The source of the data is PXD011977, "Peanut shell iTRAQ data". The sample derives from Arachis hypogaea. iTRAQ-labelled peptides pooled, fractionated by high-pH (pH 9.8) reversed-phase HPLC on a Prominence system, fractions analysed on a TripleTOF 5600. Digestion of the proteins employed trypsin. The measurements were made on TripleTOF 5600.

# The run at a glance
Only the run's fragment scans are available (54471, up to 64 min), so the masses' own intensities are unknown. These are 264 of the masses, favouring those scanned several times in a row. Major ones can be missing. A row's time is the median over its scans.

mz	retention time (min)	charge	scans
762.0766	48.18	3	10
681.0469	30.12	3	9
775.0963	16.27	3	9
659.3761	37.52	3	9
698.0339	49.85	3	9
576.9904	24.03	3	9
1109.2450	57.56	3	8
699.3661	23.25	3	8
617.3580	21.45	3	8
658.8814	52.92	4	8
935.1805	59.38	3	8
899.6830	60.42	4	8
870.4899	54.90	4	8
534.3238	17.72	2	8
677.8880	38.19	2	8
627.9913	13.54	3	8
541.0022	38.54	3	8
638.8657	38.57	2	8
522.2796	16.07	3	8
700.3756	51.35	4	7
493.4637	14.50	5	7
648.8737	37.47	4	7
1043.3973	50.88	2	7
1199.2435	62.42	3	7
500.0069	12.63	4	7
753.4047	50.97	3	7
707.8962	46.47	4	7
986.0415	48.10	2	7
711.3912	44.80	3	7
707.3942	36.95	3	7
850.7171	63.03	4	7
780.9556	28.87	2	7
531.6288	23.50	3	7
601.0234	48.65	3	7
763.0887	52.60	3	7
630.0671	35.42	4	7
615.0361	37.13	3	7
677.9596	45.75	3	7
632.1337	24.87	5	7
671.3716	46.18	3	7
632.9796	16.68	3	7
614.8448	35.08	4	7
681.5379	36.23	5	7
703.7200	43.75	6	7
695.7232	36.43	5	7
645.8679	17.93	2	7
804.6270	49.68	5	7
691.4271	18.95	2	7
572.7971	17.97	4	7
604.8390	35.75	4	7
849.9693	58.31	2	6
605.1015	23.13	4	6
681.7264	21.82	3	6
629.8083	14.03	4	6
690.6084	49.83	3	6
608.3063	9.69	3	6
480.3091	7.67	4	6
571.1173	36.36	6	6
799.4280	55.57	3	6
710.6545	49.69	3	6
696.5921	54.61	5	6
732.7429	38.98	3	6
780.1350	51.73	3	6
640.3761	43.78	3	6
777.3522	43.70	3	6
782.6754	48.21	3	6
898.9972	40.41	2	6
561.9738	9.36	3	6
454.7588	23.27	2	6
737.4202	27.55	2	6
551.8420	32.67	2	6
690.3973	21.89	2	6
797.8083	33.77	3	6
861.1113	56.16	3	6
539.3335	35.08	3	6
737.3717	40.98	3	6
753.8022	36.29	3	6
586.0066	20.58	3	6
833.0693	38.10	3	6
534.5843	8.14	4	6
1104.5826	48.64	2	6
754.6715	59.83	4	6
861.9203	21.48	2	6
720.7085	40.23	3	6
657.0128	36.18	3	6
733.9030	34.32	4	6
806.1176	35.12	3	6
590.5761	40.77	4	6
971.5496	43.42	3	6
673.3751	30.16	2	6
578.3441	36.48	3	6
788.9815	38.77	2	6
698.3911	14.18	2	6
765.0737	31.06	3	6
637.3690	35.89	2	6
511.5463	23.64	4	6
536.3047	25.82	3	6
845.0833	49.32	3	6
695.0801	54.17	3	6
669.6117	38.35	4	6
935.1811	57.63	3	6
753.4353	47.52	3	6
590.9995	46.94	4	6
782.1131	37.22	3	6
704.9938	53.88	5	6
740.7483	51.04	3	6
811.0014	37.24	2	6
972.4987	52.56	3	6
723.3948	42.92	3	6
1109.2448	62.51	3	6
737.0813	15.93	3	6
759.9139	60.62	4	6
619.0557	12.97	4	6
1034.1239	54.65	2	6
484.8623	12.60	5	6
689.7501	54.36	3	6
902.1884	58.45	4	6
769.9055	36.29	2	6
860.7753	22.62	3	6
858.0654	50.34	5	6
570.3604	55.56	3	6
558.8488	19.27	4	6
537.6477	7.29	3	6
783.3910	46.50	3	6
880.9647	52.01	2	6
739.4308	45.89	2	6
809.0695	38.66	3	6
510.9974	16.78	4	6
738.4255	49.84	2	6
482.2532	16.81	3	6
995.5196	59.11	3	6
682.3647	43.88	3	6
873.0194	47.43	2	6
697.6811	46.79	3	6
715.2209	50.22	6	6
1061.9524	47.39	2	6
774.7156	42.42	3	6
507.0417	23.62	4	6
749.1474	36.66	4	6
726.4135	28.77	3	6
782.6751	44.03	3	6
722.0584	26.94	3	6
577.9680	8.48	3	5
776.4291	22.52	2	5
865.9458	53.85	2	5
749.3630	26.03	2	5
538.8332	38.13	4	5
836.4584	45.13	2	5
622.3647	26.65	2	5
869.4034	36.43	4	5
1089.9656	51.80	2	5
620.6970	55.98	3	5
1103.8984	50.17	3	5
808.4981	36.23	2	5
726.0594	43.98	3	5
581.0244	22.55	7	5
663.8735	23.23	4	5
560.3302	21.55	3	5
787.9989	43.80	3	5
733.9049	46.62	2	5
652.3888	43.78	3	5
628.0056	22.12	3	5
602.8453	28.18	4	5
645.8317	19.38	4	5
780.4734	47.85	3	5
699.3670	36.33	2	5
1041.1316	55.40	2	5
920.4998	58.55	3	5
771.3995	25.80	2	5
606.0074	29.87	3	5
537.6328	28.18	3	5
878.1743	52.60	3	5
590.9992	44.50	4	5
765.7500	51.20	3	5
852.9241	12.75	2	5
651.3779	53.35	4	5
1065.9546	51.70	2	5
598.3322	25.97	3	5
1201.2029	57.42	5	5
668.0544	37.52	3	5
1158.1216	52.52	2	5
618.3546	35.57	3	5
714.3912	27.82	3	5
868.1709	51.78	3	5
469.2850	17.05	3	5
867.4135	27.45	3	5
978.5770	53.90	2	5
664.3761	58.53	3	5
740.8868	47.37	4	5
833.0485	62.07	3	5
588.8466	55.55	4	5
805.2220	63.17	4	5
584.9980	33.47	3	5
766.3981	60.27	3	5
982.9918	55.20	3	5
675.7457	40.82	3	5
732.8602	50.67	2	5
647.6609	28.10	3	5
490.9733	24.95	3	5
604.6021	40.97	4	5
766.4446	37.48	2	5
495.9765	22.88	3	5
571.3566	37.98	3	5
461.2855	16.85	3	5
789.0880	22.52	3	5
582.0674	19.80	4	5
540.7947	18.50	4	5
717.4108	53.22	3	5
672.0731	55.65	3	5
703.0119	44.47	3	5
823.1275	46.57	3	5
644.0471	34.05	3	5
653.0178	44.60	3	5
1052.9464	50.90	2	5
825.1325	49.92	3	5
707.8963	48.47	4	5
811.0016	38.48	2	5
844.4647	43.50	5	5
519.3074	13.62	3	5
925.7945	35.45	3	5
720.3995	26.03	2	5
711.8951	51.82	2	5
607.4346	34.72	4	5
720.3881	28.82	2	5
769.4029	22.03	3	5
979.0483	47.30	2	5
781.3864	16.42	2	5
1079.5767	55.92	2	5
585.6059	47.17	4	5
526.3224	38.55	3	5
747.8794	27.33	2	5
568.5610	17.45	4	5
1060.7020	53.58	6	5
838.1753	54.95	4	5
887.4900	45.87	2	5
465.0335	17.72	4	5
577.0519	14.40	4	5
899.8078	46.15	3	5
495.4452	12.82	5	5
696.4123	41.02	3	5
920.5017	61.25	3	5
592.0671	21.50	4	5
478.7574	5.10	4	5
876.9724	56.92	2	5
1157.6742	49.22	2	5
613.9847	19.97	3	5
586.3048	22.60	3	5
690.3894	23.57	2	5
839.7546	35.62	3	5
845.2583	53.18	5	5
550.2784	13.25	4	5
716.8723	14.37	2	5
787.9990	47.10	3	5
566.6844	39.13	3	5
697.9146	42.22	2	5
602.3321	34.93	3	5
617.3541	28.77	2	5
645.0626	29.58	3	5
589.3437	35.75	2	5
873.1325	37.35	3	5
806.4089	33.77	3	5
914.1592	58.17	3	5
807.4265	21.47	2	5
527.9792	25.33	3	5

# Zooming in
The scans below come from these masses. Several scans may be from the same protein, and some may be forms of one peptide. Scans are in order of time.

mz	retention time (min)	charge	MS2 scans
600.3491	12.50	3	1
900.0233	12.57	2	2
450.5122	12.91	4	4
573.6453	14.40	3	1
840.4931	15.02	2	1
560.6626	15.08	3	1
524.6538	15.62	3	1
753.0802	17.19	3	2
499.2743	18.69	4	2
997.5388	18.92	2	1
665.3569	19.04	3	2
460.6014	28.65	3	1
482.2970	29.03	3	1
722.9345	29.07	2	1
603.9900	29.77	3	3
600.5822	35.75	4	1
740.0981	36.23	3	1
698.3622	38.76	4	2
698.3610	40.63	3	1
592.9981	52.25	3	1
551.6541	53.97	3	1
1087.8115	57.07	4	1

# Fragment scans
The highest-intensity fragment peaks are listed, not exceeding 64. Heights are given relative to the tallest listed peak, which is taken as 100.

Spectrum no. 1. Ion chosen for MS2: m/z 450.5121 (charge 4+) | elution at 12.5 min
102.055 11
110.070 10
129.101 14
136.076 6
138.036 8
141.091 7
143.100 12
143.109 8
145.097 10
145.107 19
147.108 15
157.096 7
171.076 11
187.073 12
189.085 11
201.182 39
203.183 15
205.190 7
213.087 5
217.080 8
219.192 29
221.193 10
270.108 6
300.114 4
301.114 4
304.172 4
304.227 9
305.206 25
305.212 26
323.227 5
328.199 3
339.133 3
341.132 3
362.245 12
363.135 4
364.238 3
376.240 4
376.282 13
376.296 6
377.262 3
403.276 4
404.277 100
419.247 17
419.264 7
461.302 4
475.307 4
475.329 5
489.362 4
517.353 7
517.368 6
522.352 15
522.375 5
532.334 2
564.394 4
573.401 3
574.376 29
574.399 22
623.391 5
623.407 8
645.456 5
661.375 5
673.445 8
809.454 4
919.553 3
Ion assignments: y2 at 522.35 | y3 at 623.41 | y5 at 809.45 | b1 at 404.28 | b2 at 517.37 | b3 at 574.38 | b4 at 673.45 | a1 at 376.28 | a2 at 489.36 | a4 at 645.46 | E immonium at 102.06 | whole tag at 305.21
Peptide: (+304.21)-VIGVTSEGETAK(+304.21)
Match probability: 0.99
Competing matches: none found
From: Guanosine nucleotide diphosphate dissociation inhibitor (Ahy_A03g010704, A0A445DN92)

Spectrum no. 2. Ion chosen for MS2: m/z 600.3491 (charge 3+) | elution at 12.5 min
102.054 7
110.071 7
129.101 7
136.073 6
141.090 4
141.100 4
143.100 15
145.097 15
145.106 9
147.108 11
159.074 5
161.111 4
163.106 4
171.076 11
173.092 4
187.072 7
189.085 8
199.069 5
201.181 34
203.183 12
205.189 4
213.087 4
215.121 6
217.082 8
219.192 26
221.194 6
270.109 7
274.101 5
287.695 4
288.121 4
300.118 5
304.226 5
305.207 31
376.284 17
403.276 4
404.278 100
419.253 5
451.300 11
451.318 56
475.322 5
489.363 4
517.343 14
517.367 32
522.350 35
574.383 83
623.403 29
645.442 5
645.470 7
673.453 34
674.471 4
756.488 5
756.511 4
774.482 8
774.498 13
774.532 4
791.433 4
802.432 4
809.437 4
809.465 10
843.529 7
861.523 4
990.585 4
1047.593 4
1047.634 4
The same neutral mass as scan 1, at another charge and at about the same time. Shared peaks include scan 1's b1, b2, b3, b4, y2, y3 and y5.
Ion assignments: y1 at 451.32 | y2 at 522.35 | y3 at 623.40 | y5 at 809.47 | b1 at 404.28 | b2 at 517.37 | b3 at 574.38 | b4 at 673.45 | b5 at 774.50 | b6 at 861.52 | b7 at 990.59 | b8 at 1047.59 | b5-H2O at 756.49 | b6-H2O at 843.53 | a1 at 376.28 | a2 at 489.36 | int TA-CO at 145.10 | int EG-CO at 159.07 | int TS-H2O at 171.08 | int TA at 173.09 | int EG at 187.07 | int TS at 189.09 | int SE-H2O at 199.07 | int SE at 217.08 | int SEG at 274.10 | E immonium at 102.05
Peptide: (+304.21)-VIGVTSEGETAK(+304.21)
Match probability: 0.99
Competing matches: none found
From: Guanosine nucleotide diphosphate dissociation inhibitor (Ahy_A03g010704, A0A445DN92)

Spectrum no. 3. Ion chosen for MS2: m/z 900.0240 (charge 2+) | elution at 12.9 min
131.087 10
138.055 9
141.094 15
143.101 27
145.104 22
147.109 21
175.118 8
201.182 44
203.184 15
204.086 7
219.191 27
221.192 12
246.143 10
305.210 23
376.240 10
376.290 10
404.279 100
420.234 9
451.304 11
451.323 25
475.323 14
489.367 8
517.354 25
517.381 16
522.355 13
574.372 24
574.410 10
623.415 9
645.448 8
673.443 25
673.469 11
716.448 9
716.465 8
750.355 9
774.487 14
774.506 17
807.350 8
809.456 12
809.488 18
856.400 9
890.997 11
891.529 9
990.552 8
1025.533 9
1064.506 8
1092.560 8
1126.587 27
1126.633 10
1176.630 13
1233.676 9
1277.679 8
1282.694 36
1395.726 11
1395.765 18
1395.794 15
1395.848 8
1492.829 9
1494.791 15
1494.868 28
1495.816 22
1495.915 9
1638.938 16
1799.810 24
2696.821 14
Same neutral mass as scan 2, in a different charge state and at about the same time. Shared peaks include scan 2's b1, b4, b5, y1, y2, y3 and y5.
Ion assignments: y1 at 451.32 | y2 at 522.36 | y3 at 623.42 | y5 at 809.46 | y7 at 1025.53 | y8 at 1126.59 | y10 at 1282.69 | y11 at 1395.77 | b1 at 404.28 | b4 at 673.44 | b5 at 774.51 | b9 at 1176.63 | b10 at 1277.68 | a1 at 376.29 | a2 at 489.37 | whole tag at 305.21
Peptide: (+304.21)-VIGVTSEGETAK(+304.21)
Match probability: 0.99
Competing matches: none found
From: Guanosine nucleotide diphosphate dissociation inhibitor (Ahy_A03g010704, A0A445DN92)

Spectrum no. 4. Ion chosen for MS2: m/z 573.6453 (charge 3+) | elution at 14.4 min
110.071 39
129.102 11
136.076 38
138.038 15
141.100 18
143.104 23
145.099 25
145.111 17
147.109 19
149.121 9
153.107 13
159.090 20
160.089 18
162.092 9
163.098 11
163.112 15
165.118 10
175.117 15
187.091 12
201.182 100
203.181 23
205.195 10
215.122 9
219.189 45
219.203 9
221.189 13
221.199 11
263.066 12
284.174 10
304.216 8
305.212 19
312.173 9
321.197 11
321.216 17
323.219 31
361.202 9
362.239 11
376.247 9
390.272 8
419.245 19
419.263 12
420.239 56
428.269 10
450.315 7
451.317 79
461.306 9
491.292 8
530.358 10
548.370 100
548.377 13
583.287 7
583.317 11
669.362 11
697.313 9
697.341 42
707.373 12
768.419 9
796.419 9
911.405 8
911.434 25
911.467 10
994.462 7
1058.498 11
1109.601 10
Ion assignments: y1 at 451.32 | y2 at 548.37 | b1 at 420.24 | b3 at 697.34 | b4 at 796.42 | b5 at 911.43 | b6 at 1058.50 | y2-H2O at 530.36 | a3 at 669.36 | a4 at 768.42 | Y immonium at 136.08 | whole tag at 305.21
Peptide: (+304.21)-DYNVDM(+15.99)IPK(+304.21)
Match probability: 0.99
Competing matches: none found
From: Guanosine nucleotide diphosphate dissociation inhibitor (Ahy_A03g010704, A0A445DN92)

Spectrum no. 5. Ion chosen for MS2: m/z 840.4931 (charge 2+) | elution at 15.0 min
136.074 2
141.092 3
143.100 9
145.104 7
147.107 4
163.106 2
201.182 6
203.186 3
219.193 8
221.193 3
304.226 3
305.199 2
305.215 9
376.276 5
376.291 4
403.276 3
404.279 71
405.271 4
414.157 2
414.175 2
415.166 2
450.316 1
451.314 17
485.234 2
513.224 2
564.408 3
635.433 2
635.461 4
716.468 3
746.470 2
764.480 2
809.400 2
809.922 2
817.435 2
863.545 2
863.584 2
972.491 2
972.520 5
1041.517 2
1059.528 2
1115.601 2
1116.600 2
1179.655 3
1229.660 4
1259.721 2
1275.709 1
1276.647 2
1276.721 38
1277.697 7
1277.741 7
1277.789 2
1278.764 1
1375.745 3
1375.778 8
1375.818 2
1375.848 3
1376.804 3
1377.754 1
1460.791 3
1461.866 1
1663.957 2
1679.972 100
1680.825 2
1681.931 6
Ion assignments: y1 at 451.31 | y2 at 564.41 | y3 at 635.43 | y4 at 764.48 | y5 at 863.55 | y8 at 1179.66 | y9 at 1276.72 | b1 at 404.28 | b5 at 817.44 | b8 at 1116.60 | b9 at 1229.66 | y4-H2O at 746.47 | a1 at 376.29 | precursor at 1679.97
Peptide: (+304.21)-VPSNDVEALK(+304.21)
Match probability: 0.99
Competing matches: none found
From: Guanosine nucleotide diphosphate dissociation inhibitor (Ahy_A03g010704, A0A445DN92)

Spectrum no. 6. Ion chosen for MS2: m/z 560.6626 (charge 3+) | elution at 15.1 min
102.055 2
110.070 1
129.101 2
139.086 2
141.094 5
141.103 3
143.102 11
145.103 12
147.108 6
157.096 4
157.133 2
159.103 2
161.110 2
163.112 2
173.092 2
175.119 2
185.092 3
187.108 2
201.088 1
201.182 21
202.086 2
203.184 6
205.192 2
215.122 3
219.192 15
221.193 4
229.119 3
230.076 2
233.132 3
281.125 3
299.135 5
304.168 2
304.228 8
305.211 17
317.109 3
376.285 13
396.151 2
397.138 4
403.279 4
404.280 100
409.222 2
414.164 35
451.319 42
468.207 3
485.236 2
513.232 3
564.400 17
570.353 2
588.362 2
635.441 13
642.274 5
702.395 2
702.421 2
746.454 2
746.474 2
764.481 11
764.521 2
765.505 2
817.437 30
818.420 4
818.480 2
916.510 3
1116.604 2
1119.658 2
Same neutral mass as scan 5, at another charge and at about the same time. Recurring here: that scan's b1, b5, b8, y1, y2, y3 and y4.
Ion assignments: y1 at 451.32 | y2 at 564.40 | y3 at 635.44 | y4 at 764.48 | b1 at 404.28 | b3 at 588.36 | b4 at 702.42 | b5 at 817.44 | b6 at 916.51 | b8 at 1116.60 | y4-H2O at 746.47 | b3-H2O at 570.35 | a1 at 376.29 | int PS-CO at 157.10 | int EA-CO at 173.09 | int PS at 185.09 | int EA at 201.09 | int VE at 229.12 | int ND at 230.08 | int PSN-H2O at 281.13 | int PSN at 299.14 | int SND at 317.11 | int PSND at 414.16 | int PSNDV at 513.23 | int PSNDVE at 642.27 | E immonium at 102.06 | whole tag at 305.21
Peptide: (+304.21)-VPSNDVEALK(+304.21)
Match probability: 0.99
Competing matches: none found
From: Guanosine nucleotide diphosphate dissociation inhibitor (Ahy_A03g010704, A0A445DN92)

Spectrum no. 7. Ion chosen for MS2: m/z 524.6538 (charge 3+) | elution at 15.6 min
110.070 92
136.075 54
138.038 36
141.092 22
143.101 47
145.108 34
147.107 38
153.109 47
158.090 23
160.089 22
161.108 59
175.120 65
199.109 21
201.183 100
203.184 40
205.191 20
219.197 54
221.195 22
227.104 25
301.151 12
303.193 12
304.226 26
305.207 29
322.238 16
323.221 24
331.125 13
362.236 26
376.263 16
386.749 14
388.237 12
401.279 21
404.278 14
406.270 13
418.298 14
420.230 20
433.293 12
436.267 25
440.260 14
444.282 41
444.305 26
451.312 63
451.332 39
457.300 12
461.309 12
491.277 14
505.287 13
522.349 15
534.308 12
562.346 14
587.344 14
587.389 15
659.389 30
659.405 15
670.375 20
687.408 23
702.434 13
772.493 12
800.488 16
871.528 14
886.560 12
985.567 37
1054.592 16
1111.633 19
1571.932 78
Ion assignments: y1 at 175.12 | y5 at 587.39 | y10 at 1111.63 | b1 at 461.31 | b3 at 687.41 | b4 at 800.49 | b5 at 871.53 | b5^2+ at 436.27 | b6 at 985.57 | y1-NH3 at 158.09 | b3-NH3 at 670.38 | b7-H2O at 1054.59 | a3 at 659.41 | a4 at 772.49
Peptide: (+304.21)-RPELANSVLLR
Match probability: 0.99
Competing matches: none found
From: Pre-mRNA-splicing factor SYF1 (Ahy_A09g046414, A0A445BPQ0)

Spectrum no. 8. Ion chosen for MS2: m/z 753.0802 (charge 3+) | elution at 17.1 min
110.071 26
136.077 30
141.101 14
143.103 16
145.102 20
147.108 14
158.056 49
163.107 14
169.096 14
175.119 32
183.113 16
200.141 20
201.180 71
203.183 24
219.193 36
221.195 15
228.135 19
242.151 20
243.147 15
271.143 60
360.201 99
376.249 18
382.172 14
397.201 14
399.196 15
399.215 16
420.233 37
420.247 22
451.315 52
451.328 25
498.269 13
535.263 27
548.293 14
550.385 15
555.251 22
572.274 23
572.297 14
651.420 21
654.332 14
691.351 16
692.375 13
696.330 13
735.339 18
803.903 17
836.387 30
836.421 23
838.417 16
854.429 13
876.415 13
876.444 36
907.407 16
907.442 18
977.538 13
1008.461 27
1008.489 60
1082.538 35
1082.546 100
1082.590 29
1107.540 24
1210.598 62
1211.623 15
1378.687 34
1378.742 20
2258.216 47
Ion assignments: y1 at 451.32 | y2 at 550.39 | b1 at 420.23 | b2 at 535.26 | b4 at 854.43 | b6 at 1082.55 | b7 at 1210.60 | b8^2+ at 654.33 | b9 at 1378.69 | b11^2+ at 803.90 | b4-H2O at 836.42 | Y immonium at 136.08
Peptide: (+304.21)-DDRYLDQPALDTVK(+304.21)
Match probability: 0.99
Competing matches: none found
From: Guanosine nucleotide diphosphate dissociation inhibitor (Ahy_A03g010704, A0A445DN92)

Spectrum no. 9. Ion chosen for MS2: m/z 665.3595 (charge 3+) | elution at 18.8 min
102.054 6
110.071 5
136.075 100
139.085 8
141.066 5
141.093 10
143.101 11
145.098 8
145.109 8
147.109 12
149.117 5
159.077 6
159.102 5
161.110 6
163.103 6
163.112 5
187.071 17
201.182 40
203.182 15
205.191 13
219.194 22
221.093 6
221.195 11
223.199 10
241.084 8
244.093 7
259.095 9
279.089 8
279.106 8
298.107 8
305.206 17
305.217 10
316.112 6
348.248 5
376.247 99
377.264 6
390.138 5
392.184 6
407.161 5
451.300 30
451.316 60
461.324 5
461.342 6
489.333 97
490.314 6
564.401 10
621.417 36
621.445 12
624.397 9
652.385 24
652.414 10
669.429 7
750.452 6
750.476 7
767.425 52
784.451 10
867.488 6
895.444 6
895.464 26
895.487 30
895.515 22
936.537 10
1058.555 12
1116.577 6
Ion assignments: y1 at 451.32 | y2 at 564.40 | y3 at 621.42 | y4 at 750.48 | y6 at 936.54 | b1 at 376.25 | b2 at 489.33 | b3 at 652.39 | b4 at 767.43 | b5 at 895.49 | b6 at 1058.56 | a1 at 348.25 | a2 at 461.34 | a3 at 624.40 | a5 at 867.49 | int GE-CO at 159.08 | int GE at 187.07 | int YG at 221.09 | int DQ at 244.09 | int GEE at 316.11 | int IYD at 392.18 | E immonium at 102.05 | Y immonium at 136.08
Peptide: (+304.21)-AIYDQYGEEGLK(+304.21)
Match probability: 0.99
Competing matches: none found
From: J domain-containing protein (Ahy_A08g039856, A0A445BXJ2)

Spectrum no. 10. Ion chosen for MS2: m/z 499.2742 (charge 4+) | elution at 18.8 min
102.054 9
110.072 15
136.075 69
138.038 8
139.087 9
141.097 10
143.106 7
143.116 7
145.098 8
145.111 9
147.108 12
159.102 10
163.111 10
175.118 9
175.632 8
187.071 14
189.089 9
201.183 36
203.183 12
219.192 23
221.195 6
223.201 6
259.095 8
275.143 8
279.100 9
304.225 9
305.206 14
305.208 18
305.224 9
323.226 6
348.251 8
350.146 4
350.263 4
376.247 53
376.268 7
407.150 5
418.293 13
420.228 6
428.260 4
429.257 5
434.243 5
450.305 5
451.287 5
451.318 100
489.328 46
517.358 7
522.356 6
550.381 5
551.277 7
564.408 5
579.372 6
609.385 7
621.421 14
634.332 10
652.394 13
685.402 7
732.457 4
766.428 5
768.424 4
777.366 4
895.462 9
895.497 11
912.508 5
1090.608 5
Same neutral mass as scan 9, in a different charge state and at about the same time. Shared peaks include scan 9's b1, b2, b3, y1, y2 and y3.
Ion assignments: y1 at 451.32 | y2 at 564.41 | y3 at 621.42 | b1 at 376.25 | b2 at 489.33 | b3 at 652.39 | y4-H2O at 732.46 | a1 at 348.25 | int GE at 187.07 | E immonium at 102.05 | Y immonium at 136.08
Peptide: (+304.21)-AIYDQYGEEGLK(+304.21)
Match probability: 0.99
Competing matches: none found
From: J domain-containing protein (Ahy_A08g039856, A0A445BXJ2)

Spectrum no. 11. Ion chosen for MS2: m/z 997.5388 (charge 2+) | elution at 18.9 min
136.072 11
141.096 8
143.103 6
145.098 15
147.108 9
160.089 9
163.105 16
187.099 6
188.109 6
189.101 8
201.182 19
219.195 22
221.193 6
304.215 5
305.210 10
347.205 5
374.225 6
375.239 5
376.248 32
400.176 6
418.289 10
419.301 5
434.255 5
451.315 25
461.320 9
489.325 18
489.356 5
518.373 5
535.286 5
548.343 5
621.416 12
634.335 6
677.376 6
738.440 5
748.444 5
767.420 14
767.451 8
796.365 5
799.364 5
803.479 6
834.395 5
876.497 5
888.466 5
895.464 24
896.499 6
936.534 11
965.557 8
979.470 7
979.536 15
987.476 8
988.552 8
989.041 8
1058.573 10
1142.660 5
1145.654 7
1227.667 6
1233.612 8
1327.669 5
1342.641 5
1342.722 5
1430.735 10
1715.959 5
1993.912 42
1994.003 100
The same neutral mass as scan 10, in a different charge state and at about the same time. The peaks in common include that scan's b1, b2, y1 and y3.
Ion assignments: y1 at 451.32 | y3 at 621.42 | y6 at 936.53 | y8 at 1227.67 | b1 at 376.25 | b2 at 489.33 | b4 at 767.42 | b5 at 895.46 | precursor-H2O^2+ at 988.55 | precursor-NH3^2+ at 989.04 | Y immonium at 136.07 | whole tag at 305.21
Peptide: (+304.21)-AIYDQYGEEGLK(+304.21)
Match probability: 0.99
Competing matches: none found
From: J domain-containing protein (Ahy_A08g039856, A0A445BXJ2)

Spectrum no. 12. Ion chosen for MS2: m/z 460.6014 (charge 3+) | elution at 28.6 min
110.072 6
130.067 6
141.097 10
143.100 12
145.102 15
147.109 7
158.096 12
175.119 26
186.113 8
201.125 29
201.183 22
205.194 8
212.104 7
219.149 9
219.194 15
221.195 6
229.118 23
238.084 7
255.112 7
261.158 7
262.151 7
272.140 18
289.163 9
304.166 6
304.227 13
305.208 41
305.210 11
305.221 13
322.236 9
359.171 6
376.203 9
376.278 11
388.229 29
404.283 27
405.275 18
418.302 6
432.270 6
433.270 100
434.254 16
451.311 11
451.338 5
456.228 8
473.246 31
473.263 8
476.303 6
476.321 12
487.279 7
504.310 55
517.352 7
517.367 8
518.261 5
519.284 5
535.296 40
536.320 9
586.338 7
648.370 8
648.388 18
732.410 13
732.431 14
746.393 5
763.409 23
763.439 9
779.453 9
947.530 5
Ion assignments: y1 at 175.12 | y2 at 289.16 | y3 at 388.23 | y4 at 535.30 | y5 at 648.39 | y6 at 763.41 | y8 at 947.53 | b1 at 433.27 | b2 at 504.31 | b4 at 732.41 | y2-NH3 at 272.14 | y6-NH3 at 746.39 | b2-NH3 at 487.28 | a1 at 405.28 | a2 at 476.32 | int LD-CO at 201.13 | int LD at 229.12 | int LF at 261.16 | whole tag at 305.21
Peptide: (+304.21)-QALDLFVNR
Match probability: 0.99
Competing matches: none found
From: PX domain-containing protein (Ahy_A02g005642, A0A445E7D1)

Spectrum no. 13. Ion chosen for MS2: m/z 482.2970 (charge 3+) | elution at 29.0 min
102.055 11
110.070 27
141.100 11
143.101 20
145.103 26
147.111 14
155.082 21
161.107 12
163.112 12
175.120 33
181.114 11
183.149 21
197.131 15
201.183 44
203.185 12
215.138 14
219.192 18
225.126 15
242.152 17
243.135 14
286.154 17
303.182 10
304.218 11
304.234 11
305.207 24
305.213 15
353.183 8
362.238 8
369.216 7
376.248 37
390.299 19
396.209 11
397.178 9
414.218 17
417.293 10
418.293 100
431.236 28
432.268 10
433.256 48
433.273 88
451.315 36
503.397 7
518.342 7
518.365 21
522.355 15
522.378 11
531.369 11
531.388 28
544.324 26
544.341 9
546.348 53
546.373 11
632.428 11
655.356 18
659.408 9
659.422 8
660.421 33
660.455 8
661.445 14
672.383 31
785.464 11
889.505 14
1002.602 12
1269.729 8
Ion assignments: y1 at 175.12 | y2 at 303.18 | y3 at 431.24 | y4 at 544.32 | y5 at 672.38 | y6 at 785.46 | b1 at 418.29 | b2 at 531.39 | b3 at 660.42 | y2-NH3 at 286.15 | y5-NH3 at 655.36 | a1 at 390.30 | a3 at 632.43 | E immonium at 102.06 | whole tag at 305.21
Peptide: (+304.21)-LLELQIQQR
Match probability: 0.99
Competing matches: none found
From: GYF domain-containing protein (Ahy_B06g084684, A0A444YSH4)

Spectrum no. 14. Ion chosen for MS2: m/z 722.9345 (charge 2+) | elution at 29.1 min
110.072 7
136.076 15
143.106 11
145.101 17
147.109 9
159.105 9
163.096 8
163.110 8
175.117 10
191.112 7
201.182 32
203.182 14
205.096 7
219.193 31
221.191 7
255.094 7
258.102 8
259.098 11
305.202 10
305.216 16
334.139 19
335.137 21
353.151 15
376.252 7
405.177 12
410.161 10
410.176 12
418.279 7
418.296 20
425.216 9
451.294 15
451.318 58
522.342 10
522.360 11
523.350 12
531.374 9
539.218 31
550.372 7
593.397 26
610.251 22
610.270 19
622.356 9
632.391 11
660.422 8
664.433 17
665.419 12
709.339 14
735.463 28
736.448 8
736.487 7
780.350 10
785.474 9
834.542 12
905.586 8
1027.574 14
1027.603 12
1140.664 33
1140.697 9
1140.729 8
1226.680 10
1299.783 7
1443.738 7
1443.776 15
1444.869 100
The same neutral mass as scan 13, at another charge and at about the same time. Shared peaks include that scan's b1, b3, y1 and y6.
Ion assignments: y1 at 175.12 | y6 at 785.47 | y8 at 1027.60 | b1 at 418.30 | b2 at 531.37 | b3 at 660.42 | precursor at 1444.87
Peptide: (+304.21)-LLELQIQQR
Match probability: 0.50
Competing matches: (+304.21)-LSLSM(+15.99)AAK(+304.21) - 0.10; another sequence or form - 0.40
More than one sequence is compatible with the scan.
From: GYF domain-containing protein (Ahy_B06g084684, A0A444YSH4), if the peptide is right

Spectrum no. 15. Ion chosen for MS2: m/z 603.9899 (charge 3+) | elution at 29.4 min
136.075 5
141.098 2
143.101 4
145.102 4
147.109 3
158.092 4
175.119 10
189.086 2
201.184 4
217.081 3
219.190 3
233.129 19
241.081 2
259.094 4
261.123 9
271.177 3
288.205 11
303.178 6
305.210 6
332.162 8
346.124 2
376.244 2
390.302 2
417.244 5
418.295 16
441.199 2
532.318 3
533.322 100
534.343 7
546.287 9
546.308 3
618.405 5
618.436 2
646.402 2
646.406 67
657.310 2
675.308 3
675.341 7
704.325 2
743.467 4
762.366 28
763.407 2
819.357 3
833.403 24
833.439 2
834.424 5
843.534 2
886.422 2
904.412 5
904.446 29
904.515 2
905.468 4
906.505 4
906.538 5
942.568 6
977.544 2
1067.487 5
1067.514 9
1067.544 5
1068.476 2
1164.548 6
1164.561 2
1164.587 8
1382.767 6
Ion assignments: y1 at 175.12 | y2 at 288.21 | y3 at 417.24 | y4 at 546.29 | y5 at 675.34 | y6 at 762.37 | y7 at 833.40 | y8 at 904.45 | y9 at 1067.49 | y10 at 1164.55 | b1 at 418.30 | b2 at 533.32 | b3 at 646.41 | b4 at 743.47 | b5 at 906.54 | b6 at 977.54 | y1-NH3 at 158.09 | y2-NH3 at 271.18 | y5-H2O at 657.31 | y8-H2O at 886.42 | a1 at 390.30 | a3 at 618.41 | int SE-CO at 189.09 | int SE at 217.08 | int PY-CO at 233.13 | int EE-H2O at 241.08 | int EE at 259.09 | int PY at 261.12 | int PYA at 332.16 | int SEE at 346.12 | Y immonium at 136.08 | whole tag at 305.21
Peptide: (+304.21)-IDIPYAASEEELR
Match probability: 0.99
Competing matches: none found
From: small monomeric GTPase (Ahy_Scaffold6g108141, A0A444WPT5)

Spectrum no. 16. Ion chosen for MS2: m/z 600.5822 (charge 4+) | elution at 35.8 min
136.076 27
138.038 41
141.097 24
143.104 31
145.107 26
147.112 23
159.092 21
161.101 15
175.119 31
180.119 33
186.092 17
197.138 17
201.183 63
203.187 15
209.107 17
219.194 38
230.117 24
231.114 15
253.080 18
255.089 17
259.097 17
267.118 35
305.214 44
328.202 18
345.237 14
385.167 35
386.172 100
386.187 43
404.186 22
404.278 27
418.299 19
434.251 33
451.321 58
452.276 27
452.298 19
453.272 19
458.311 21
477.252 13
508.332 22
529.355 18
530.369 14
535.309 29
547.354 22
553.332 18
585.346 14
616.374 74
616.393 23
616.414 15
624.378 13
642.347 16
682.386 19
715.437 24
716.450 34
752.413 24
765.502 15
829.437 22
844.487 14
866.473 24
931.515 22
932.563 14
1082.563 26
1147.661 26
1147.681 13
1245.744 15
Ion assignments: y1 at 451.32 | b1 at 404.28 | whole tag at 305.21
Peptide: (+304.21)-VIFQVIENNNNGSGSAK(+304.21)
Match probability: 0.55
Competing matches: another sequence or form - 0.45
From: Bet v I/Major latex protein domain-containing protein (Ahy_B08g090249, A0A444XZV0), if the peptide is right
Further peaks fit a co-eluting peptide: (+304.21)-FTQANSEVSALLGR/3 at m/z 599.67, with y1 at 175.12 | y4 at 458.31 | b2 at 553.33 | y6 at 616.37 | y8 at 844.49 | b5 at 866.47 | y9 at 931.52

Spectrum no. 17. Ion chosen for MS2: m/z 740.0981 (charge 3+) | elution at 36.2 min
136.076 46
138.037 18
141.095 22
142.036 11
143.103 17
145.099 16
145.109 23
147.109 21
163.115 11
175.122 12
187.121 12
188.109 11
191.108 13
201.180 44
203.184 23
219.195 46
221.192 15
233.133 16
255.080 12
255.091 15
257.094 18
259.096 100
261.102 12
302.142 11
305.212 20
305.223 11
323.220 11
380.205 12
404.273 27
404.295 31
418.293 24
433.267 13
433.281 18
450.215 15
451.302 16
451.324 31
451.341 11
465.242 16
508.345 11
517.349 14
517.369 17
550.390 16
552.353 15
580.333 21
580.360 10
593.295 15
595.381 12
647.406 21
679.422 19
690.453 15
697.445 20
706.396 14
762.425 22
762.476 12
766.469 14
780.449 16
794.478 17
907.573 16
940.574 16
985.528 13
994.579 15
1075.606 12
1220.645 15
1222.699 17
Ion assignments: y1 at 451.32 | y2 at 550.39 | y3 at 697.45 | b1 at 418.29 | b4 at 647.41 | b5 at 794.48 | b6 at 907.57 | b7 at 994.58 | whole tag at 305.21
Peptide: (+304.21)-ITAGFISPDNTVFVK(+304.21) at M+1
Match probability: 0.85
Competing matches: another sequence or form - 0.15
From: Germin-like protein (Ahy_B09g095763, A0A444XH70)

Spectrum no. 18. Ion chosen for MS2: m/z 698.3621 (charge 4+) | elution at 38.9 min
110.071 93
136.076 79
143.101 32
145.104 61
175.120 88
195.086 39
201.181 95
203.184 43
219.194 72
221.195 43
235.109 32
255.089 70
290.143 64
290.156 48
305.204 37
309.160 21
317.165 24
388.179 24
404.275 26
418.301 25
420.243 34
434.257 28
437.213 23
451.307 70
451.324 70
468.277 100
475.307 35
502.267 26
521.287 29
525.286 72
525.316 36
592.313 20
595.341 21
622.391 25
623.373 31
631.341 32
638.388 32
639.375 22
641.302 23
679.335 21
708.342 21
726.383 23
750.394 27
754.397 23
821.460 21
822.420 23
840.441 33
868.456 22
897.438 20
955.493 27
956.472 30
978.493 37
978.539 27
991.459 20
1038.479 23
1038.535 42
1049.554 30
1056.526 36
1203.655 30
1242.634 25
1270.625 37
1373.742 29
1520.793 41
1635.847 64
Ion assignments: y1 at 175.12 | y2 at 290.14 | y10 at 1203.66 | y12 at 1373.74 | y13 at 1520.79 | y14 at 1635.85 | b1 at 468.28 | b3 at 638.39 | b5 at 840.44 | b7 at 1056.53 | b9 at 1270.63 | y8-NH3 at 978.49 | y9-NH3 at 1049.55 | y9-NH3^2+ at 525.29 | y11-H2O at 1242.63 | b5-H2O at 822.42 | H immonium at 110.07 | Y immonium at 136.08
Peptide: (+304.21)-YGLSDDTVDFIGHAIALHRDDR
Match probability: 0.90
Competing matches: none found
From: Guanosine nucleotide diphosphate dissociation inhibitor (Ahy_A03g010704, A0A445DN92)

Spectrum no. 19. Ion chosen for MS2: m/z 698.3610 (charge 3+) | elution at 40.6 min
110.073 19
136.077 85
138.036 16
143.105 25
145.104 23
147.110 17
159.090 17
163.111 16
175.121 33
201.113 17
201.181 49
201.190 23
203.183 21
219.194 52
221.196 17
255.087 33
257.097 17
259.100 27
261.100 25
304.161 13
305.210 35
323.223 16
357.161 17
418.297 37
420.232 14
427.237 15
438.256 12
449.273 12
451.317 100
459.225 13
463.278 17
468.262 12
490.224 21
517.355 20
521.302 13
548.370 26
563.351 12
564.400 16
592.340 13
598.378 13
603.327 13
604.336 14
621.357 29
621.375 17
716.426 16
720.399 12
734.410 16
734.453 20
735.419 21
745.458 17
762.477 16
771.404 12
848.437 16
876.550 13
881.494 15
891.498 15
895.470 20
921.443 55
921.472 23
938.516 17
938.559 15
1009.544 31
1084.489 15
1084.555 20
Ion assignments: y1 at 175.12 | y2 at 304.16 | y4 at 490.22 | y9 at 921.44 | y10 at 1084.49 | b2 at 463.28 | b4 at 621.36 | b6 at 881.49 | b7 at 938.52 | b8 at 1009.54 | b4-H2O at 603.33 | b5-H2O at 716.43 | Y immonium at 136.08 | whole tag at 305.21
Peptide: (+304.21)-GTGTLFGAYGGGFLGEER
Match probability: 0.99
Competing matches: none found
From: Uncharacterized protein (DS421_19g651200, A0A6B9V8A8)

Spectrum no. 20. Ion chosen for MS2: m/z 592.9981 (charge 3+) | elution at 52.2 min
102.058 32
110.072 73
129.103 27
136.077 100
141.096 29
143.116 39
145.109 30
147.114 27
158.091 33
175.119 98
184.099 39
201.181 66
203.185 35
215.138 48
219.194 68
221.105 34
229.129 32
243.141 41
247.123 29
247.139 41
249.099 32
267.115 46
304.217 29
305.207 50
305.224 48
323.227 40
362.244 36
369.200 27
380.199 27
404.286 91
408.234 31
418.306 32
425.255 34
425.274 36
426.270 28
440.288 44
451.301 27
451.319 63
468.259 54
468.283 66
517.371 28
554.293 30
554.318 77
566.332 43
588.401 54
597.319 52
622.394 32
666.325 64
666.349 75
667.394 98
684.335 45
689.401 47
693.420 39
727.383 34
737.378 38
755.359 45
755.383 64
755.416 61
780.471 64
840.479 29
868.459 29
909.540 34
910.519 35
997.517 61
Ion assignments: y1 at 175.12 | y3 at 425.26 | y5 at 667.39 | y6 at 780.47 | b1 at 468.28 | b2 at 597.32 | b4 at 755.38 | b5 at 868.46 | b6 at 997.52 | y1-NH3 at 158.09 | y3-NH3 at 408.23 | b3-H2O at 666.35 | b4-H2O at 737.38 | a1 at 440.29 | a5 at 840.48 | H immonium at 110.07 | Y immonium at 136.08
Peptide: (+304.21)-YESALELIEHLR
Match probability: 0.99
Competing matches: none found
From: Methyltransferase type 11 domain-containing protein (Ahy_B04g069056, A0A444ZBJ0)

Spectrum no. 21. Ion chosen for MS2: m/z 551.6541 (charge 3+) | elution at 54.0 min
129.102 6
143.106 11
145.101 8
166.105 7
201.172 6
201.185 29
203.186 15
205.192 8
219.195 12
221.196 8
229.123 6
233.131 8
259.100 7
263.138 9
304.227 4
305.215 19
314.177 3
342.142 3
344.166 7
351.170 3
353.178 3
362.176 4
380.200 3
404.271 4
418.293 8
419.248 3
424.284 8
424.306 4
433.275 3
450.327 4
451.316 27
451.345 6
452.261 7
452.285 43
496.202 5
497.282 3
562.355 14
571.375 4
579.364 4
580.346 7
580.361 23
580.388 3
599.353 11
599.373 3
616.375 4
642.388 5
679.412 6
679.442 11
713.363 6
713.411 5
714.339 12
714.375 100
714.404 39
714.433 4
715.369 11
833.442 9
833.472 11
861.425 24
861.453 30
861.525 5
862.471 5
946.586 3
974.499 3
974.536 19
Ion assignments: y1 at 451.32 | y2 at 580.36 | y3 at 679.44 | b1 at 452.29 | b2 at 599.35 | b3 at 714.38 | b4 at 861.45 | b5 at 974.54 | y2-H2O at 562.36 | a1 at 424.28 | whole tag at 305.22
Peptide: (+304.21)-FFDFLVEK(+304.21)
Match probability: 0.99
Competing matches: none found
From: NADH:ubiquinone oxidoreductase intermediate-associated protein 30 domain-containing protein (Ahy_B10g106561, A0A444XBU1)

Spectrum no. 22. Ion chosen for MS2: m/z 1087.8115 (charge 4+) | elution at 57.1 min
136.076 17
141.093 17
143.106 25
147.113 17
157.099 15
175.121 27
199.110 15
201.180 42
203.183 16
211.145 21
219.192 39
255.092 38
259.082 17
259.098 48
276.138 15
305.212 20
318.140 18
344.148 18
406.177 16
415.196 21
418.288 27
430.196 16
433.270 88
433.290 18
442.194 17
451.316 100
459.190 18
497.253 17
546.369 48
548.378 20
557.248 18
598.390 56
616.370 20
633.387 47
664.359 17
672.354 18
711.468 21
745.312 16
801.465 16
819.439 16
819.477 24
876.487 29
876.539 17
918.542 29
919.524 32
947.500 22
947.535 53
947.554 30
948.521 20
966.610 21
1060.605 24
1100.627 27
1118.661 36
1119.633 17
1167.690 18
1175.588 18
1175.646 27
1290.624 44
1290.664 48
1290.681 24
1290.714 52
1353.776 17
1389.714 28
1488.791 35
Ion assignments: y1 at 451.32 | y2 at 598.39 | y3 at 711.47 | y6 at 966.61 | y9 at 1167.69 | b1 at 433.27 | b3 at 633.39 | b4 at 819.48 | b5 at 876.49 | b6 at 947.54 | b7 at 1060.61 | b8 at 1175.65 | b9 at 1290.66 | b10 at 1389.71 | b11 at 1488.79 | b3-NH3 at 616.37 | b4-H2O at 801.47 | a6 at 919.52 | int LDD at 344.15 | int PTGGE at 442.19 | whole tag at 305.21
Peptide: (+304.21)-QLSWGALDDVVMGGVSESTFQIDPTGGESGGPTGIFK(+304.21)
Match probability: 0.90
Competing matches: none found
From: NADH:ubiquinone oxidoreductase intermediate-associated protein 30 domain-containing protein (Ahy_B10g106561, A0A444XBU1)

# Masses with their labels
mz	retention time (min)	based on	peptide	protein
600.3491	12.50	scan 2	(+304.21)-VIGVTSEGETAK(+304.21)	Guanosine nucleotide diphosphate dissociation inhibitor (A0A445DN92)
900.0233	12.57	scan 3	(+304.21)-VIGVTSEGETAK(+304.21)	Guanosine nucleotide diphosphate dissociation inhibitor (A0A445DN92)
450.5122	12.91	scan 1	(+304.21)-VIGVTSEGETAK(+304.21)	Guanosine nucleotide diphosphate dissociation inhibitor (A0A445DN92)
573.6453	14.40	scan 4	(+304.21)-DYNVDM(+15.99)IPK(+304.21)	Guanosine nucleotide diphosphate dissociation inhibitor (A0A445DN92)
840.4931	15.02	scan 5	(+304.21)-VPSNDVEALK(+304.21)	Guanosine nucleotide diphosphate dissociation inhibitor (A0A445DN92)
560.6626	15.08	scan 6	(+304.21)-VPSNDVEALK(+304.21)	Guanosine nucleotide diphosphate dissociation inhibitor (A0A445DN92)
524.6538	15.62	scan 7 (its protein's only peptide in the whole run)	(+304.21)-RPELANSVLLR	Pre-mRNA-splicing factor SYF1 (A0A445BPQ0) (rests on one peptide)
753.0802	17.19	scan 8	(+304.21)-DDRYLDQPALDTVK(+304.21)	Guanosine nucleotide diphosphate dissociation inhibitor (A0A445DN92)
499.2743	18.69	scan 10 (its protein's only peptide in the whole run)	(+304.21)-AIYDQYGEEGLK(+304.21)	J domain-containing protein (A0A445BXJ2) (rests on one peptide)
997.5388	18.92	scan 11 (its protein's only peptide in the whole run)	(+304.21)-AIYDQYGEEGLK(+304.21)	J domain-containing protein (A0A445BXJ2) (rests on one peptide)
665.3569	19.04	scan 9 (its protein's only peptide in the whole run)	(+304.21)-AIYDQYGEEGLK(+304.21)	J domain-containing protein (A0A445BXJ2) (rests on one peptide)
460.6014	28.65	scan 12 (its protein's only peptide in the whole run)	(+304.21)-QALDLFVNR	PX domain-containing protein (A0A445E7D1) (rests on one peptide)
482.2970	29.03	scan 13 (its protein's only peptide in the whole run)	(+304.21)-LLELQIQQR	GYF domain-containing protein (A0A444YSH4) (rests on one peptide)
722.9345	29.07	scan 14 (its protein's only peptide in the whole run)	(+304.21)-LLELQIQQR (uncertain)	GYF domain-containing protein (A0A444YSH4), if the peptide is right (rests on one peptide)
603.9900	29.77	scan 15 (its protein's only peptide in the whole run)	(+304.21)-IDIPYAASEEELR	small monomeric GTPase (A0A444WPT5) (rests on one peptide)
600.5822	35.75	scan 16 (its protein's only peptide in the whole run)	(+304.21)-VIFQVIENNNNGSGSAK(+304.21) (uncertain)	Bet v I/Major latex protein domain-containing protein (A0A444XZV0), if the peptide is right (rests on one peptide)
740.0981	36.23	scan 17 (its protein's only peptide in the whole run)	(+304.21)-ITAGFISPDNTVFVK(+304.21) at M+1	Germin-like protein (A0A444XH70) (rests on one peptide)
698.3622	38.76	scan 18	(+304.21)-YGLSDDTVDFIGHAIALHRDDR	Guanosine nucleotide diphosphate dissociation inhibitor (A0A445DN92)
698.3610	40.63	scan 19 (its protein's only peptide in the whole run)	(+304.21)-GTGTLFGAYGGGFLGEER	Uncharacterized protein (A0A6B9V8A8) (rests on one peptide)
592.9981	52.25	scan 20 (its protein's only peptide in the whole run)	(+304.21)-YESALELIEHLR	Methyltransferase type 11 domain-containing protein (A0A444ZBJ0) (rests on one peptide)
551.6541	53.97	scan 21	(+304.21)-FFDFLVEK(+304.21)	NADH:ubiquinone oxidoreductase intermediate-associated protein 30 domain-containing protein (A0A444XBU1)
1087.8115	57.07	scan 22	(+304.21)-QLSWGALDDVVMGGVSESTFQIDPTGGESGGPTGIFK(+304.21)	NADH:ubiquinone oxidoreductase intermediate-associated protein 30 domain-containing protein (A0A444XBU1)

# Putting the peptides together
- Scans 1, 2, 3, 4, 5, 6, 8 and 18: 5 peptides of Guanosine nucleotide diphosphate dissociation inhibitor (Ahy_A03g010704, A0A445DN92). These scans cover residues 83-91, 131-140, 187-219 and 279-290 of its 463 residues.
- Scans 21 and 22: 2 peptides of NADH:ubiquinone oxidoreductase intermediate-associated protein 30 domain-containing protein (Ahy_B10g106561, A0A444XBU1). These scans cover residues 94-101 and 260-296 of its 414 residues.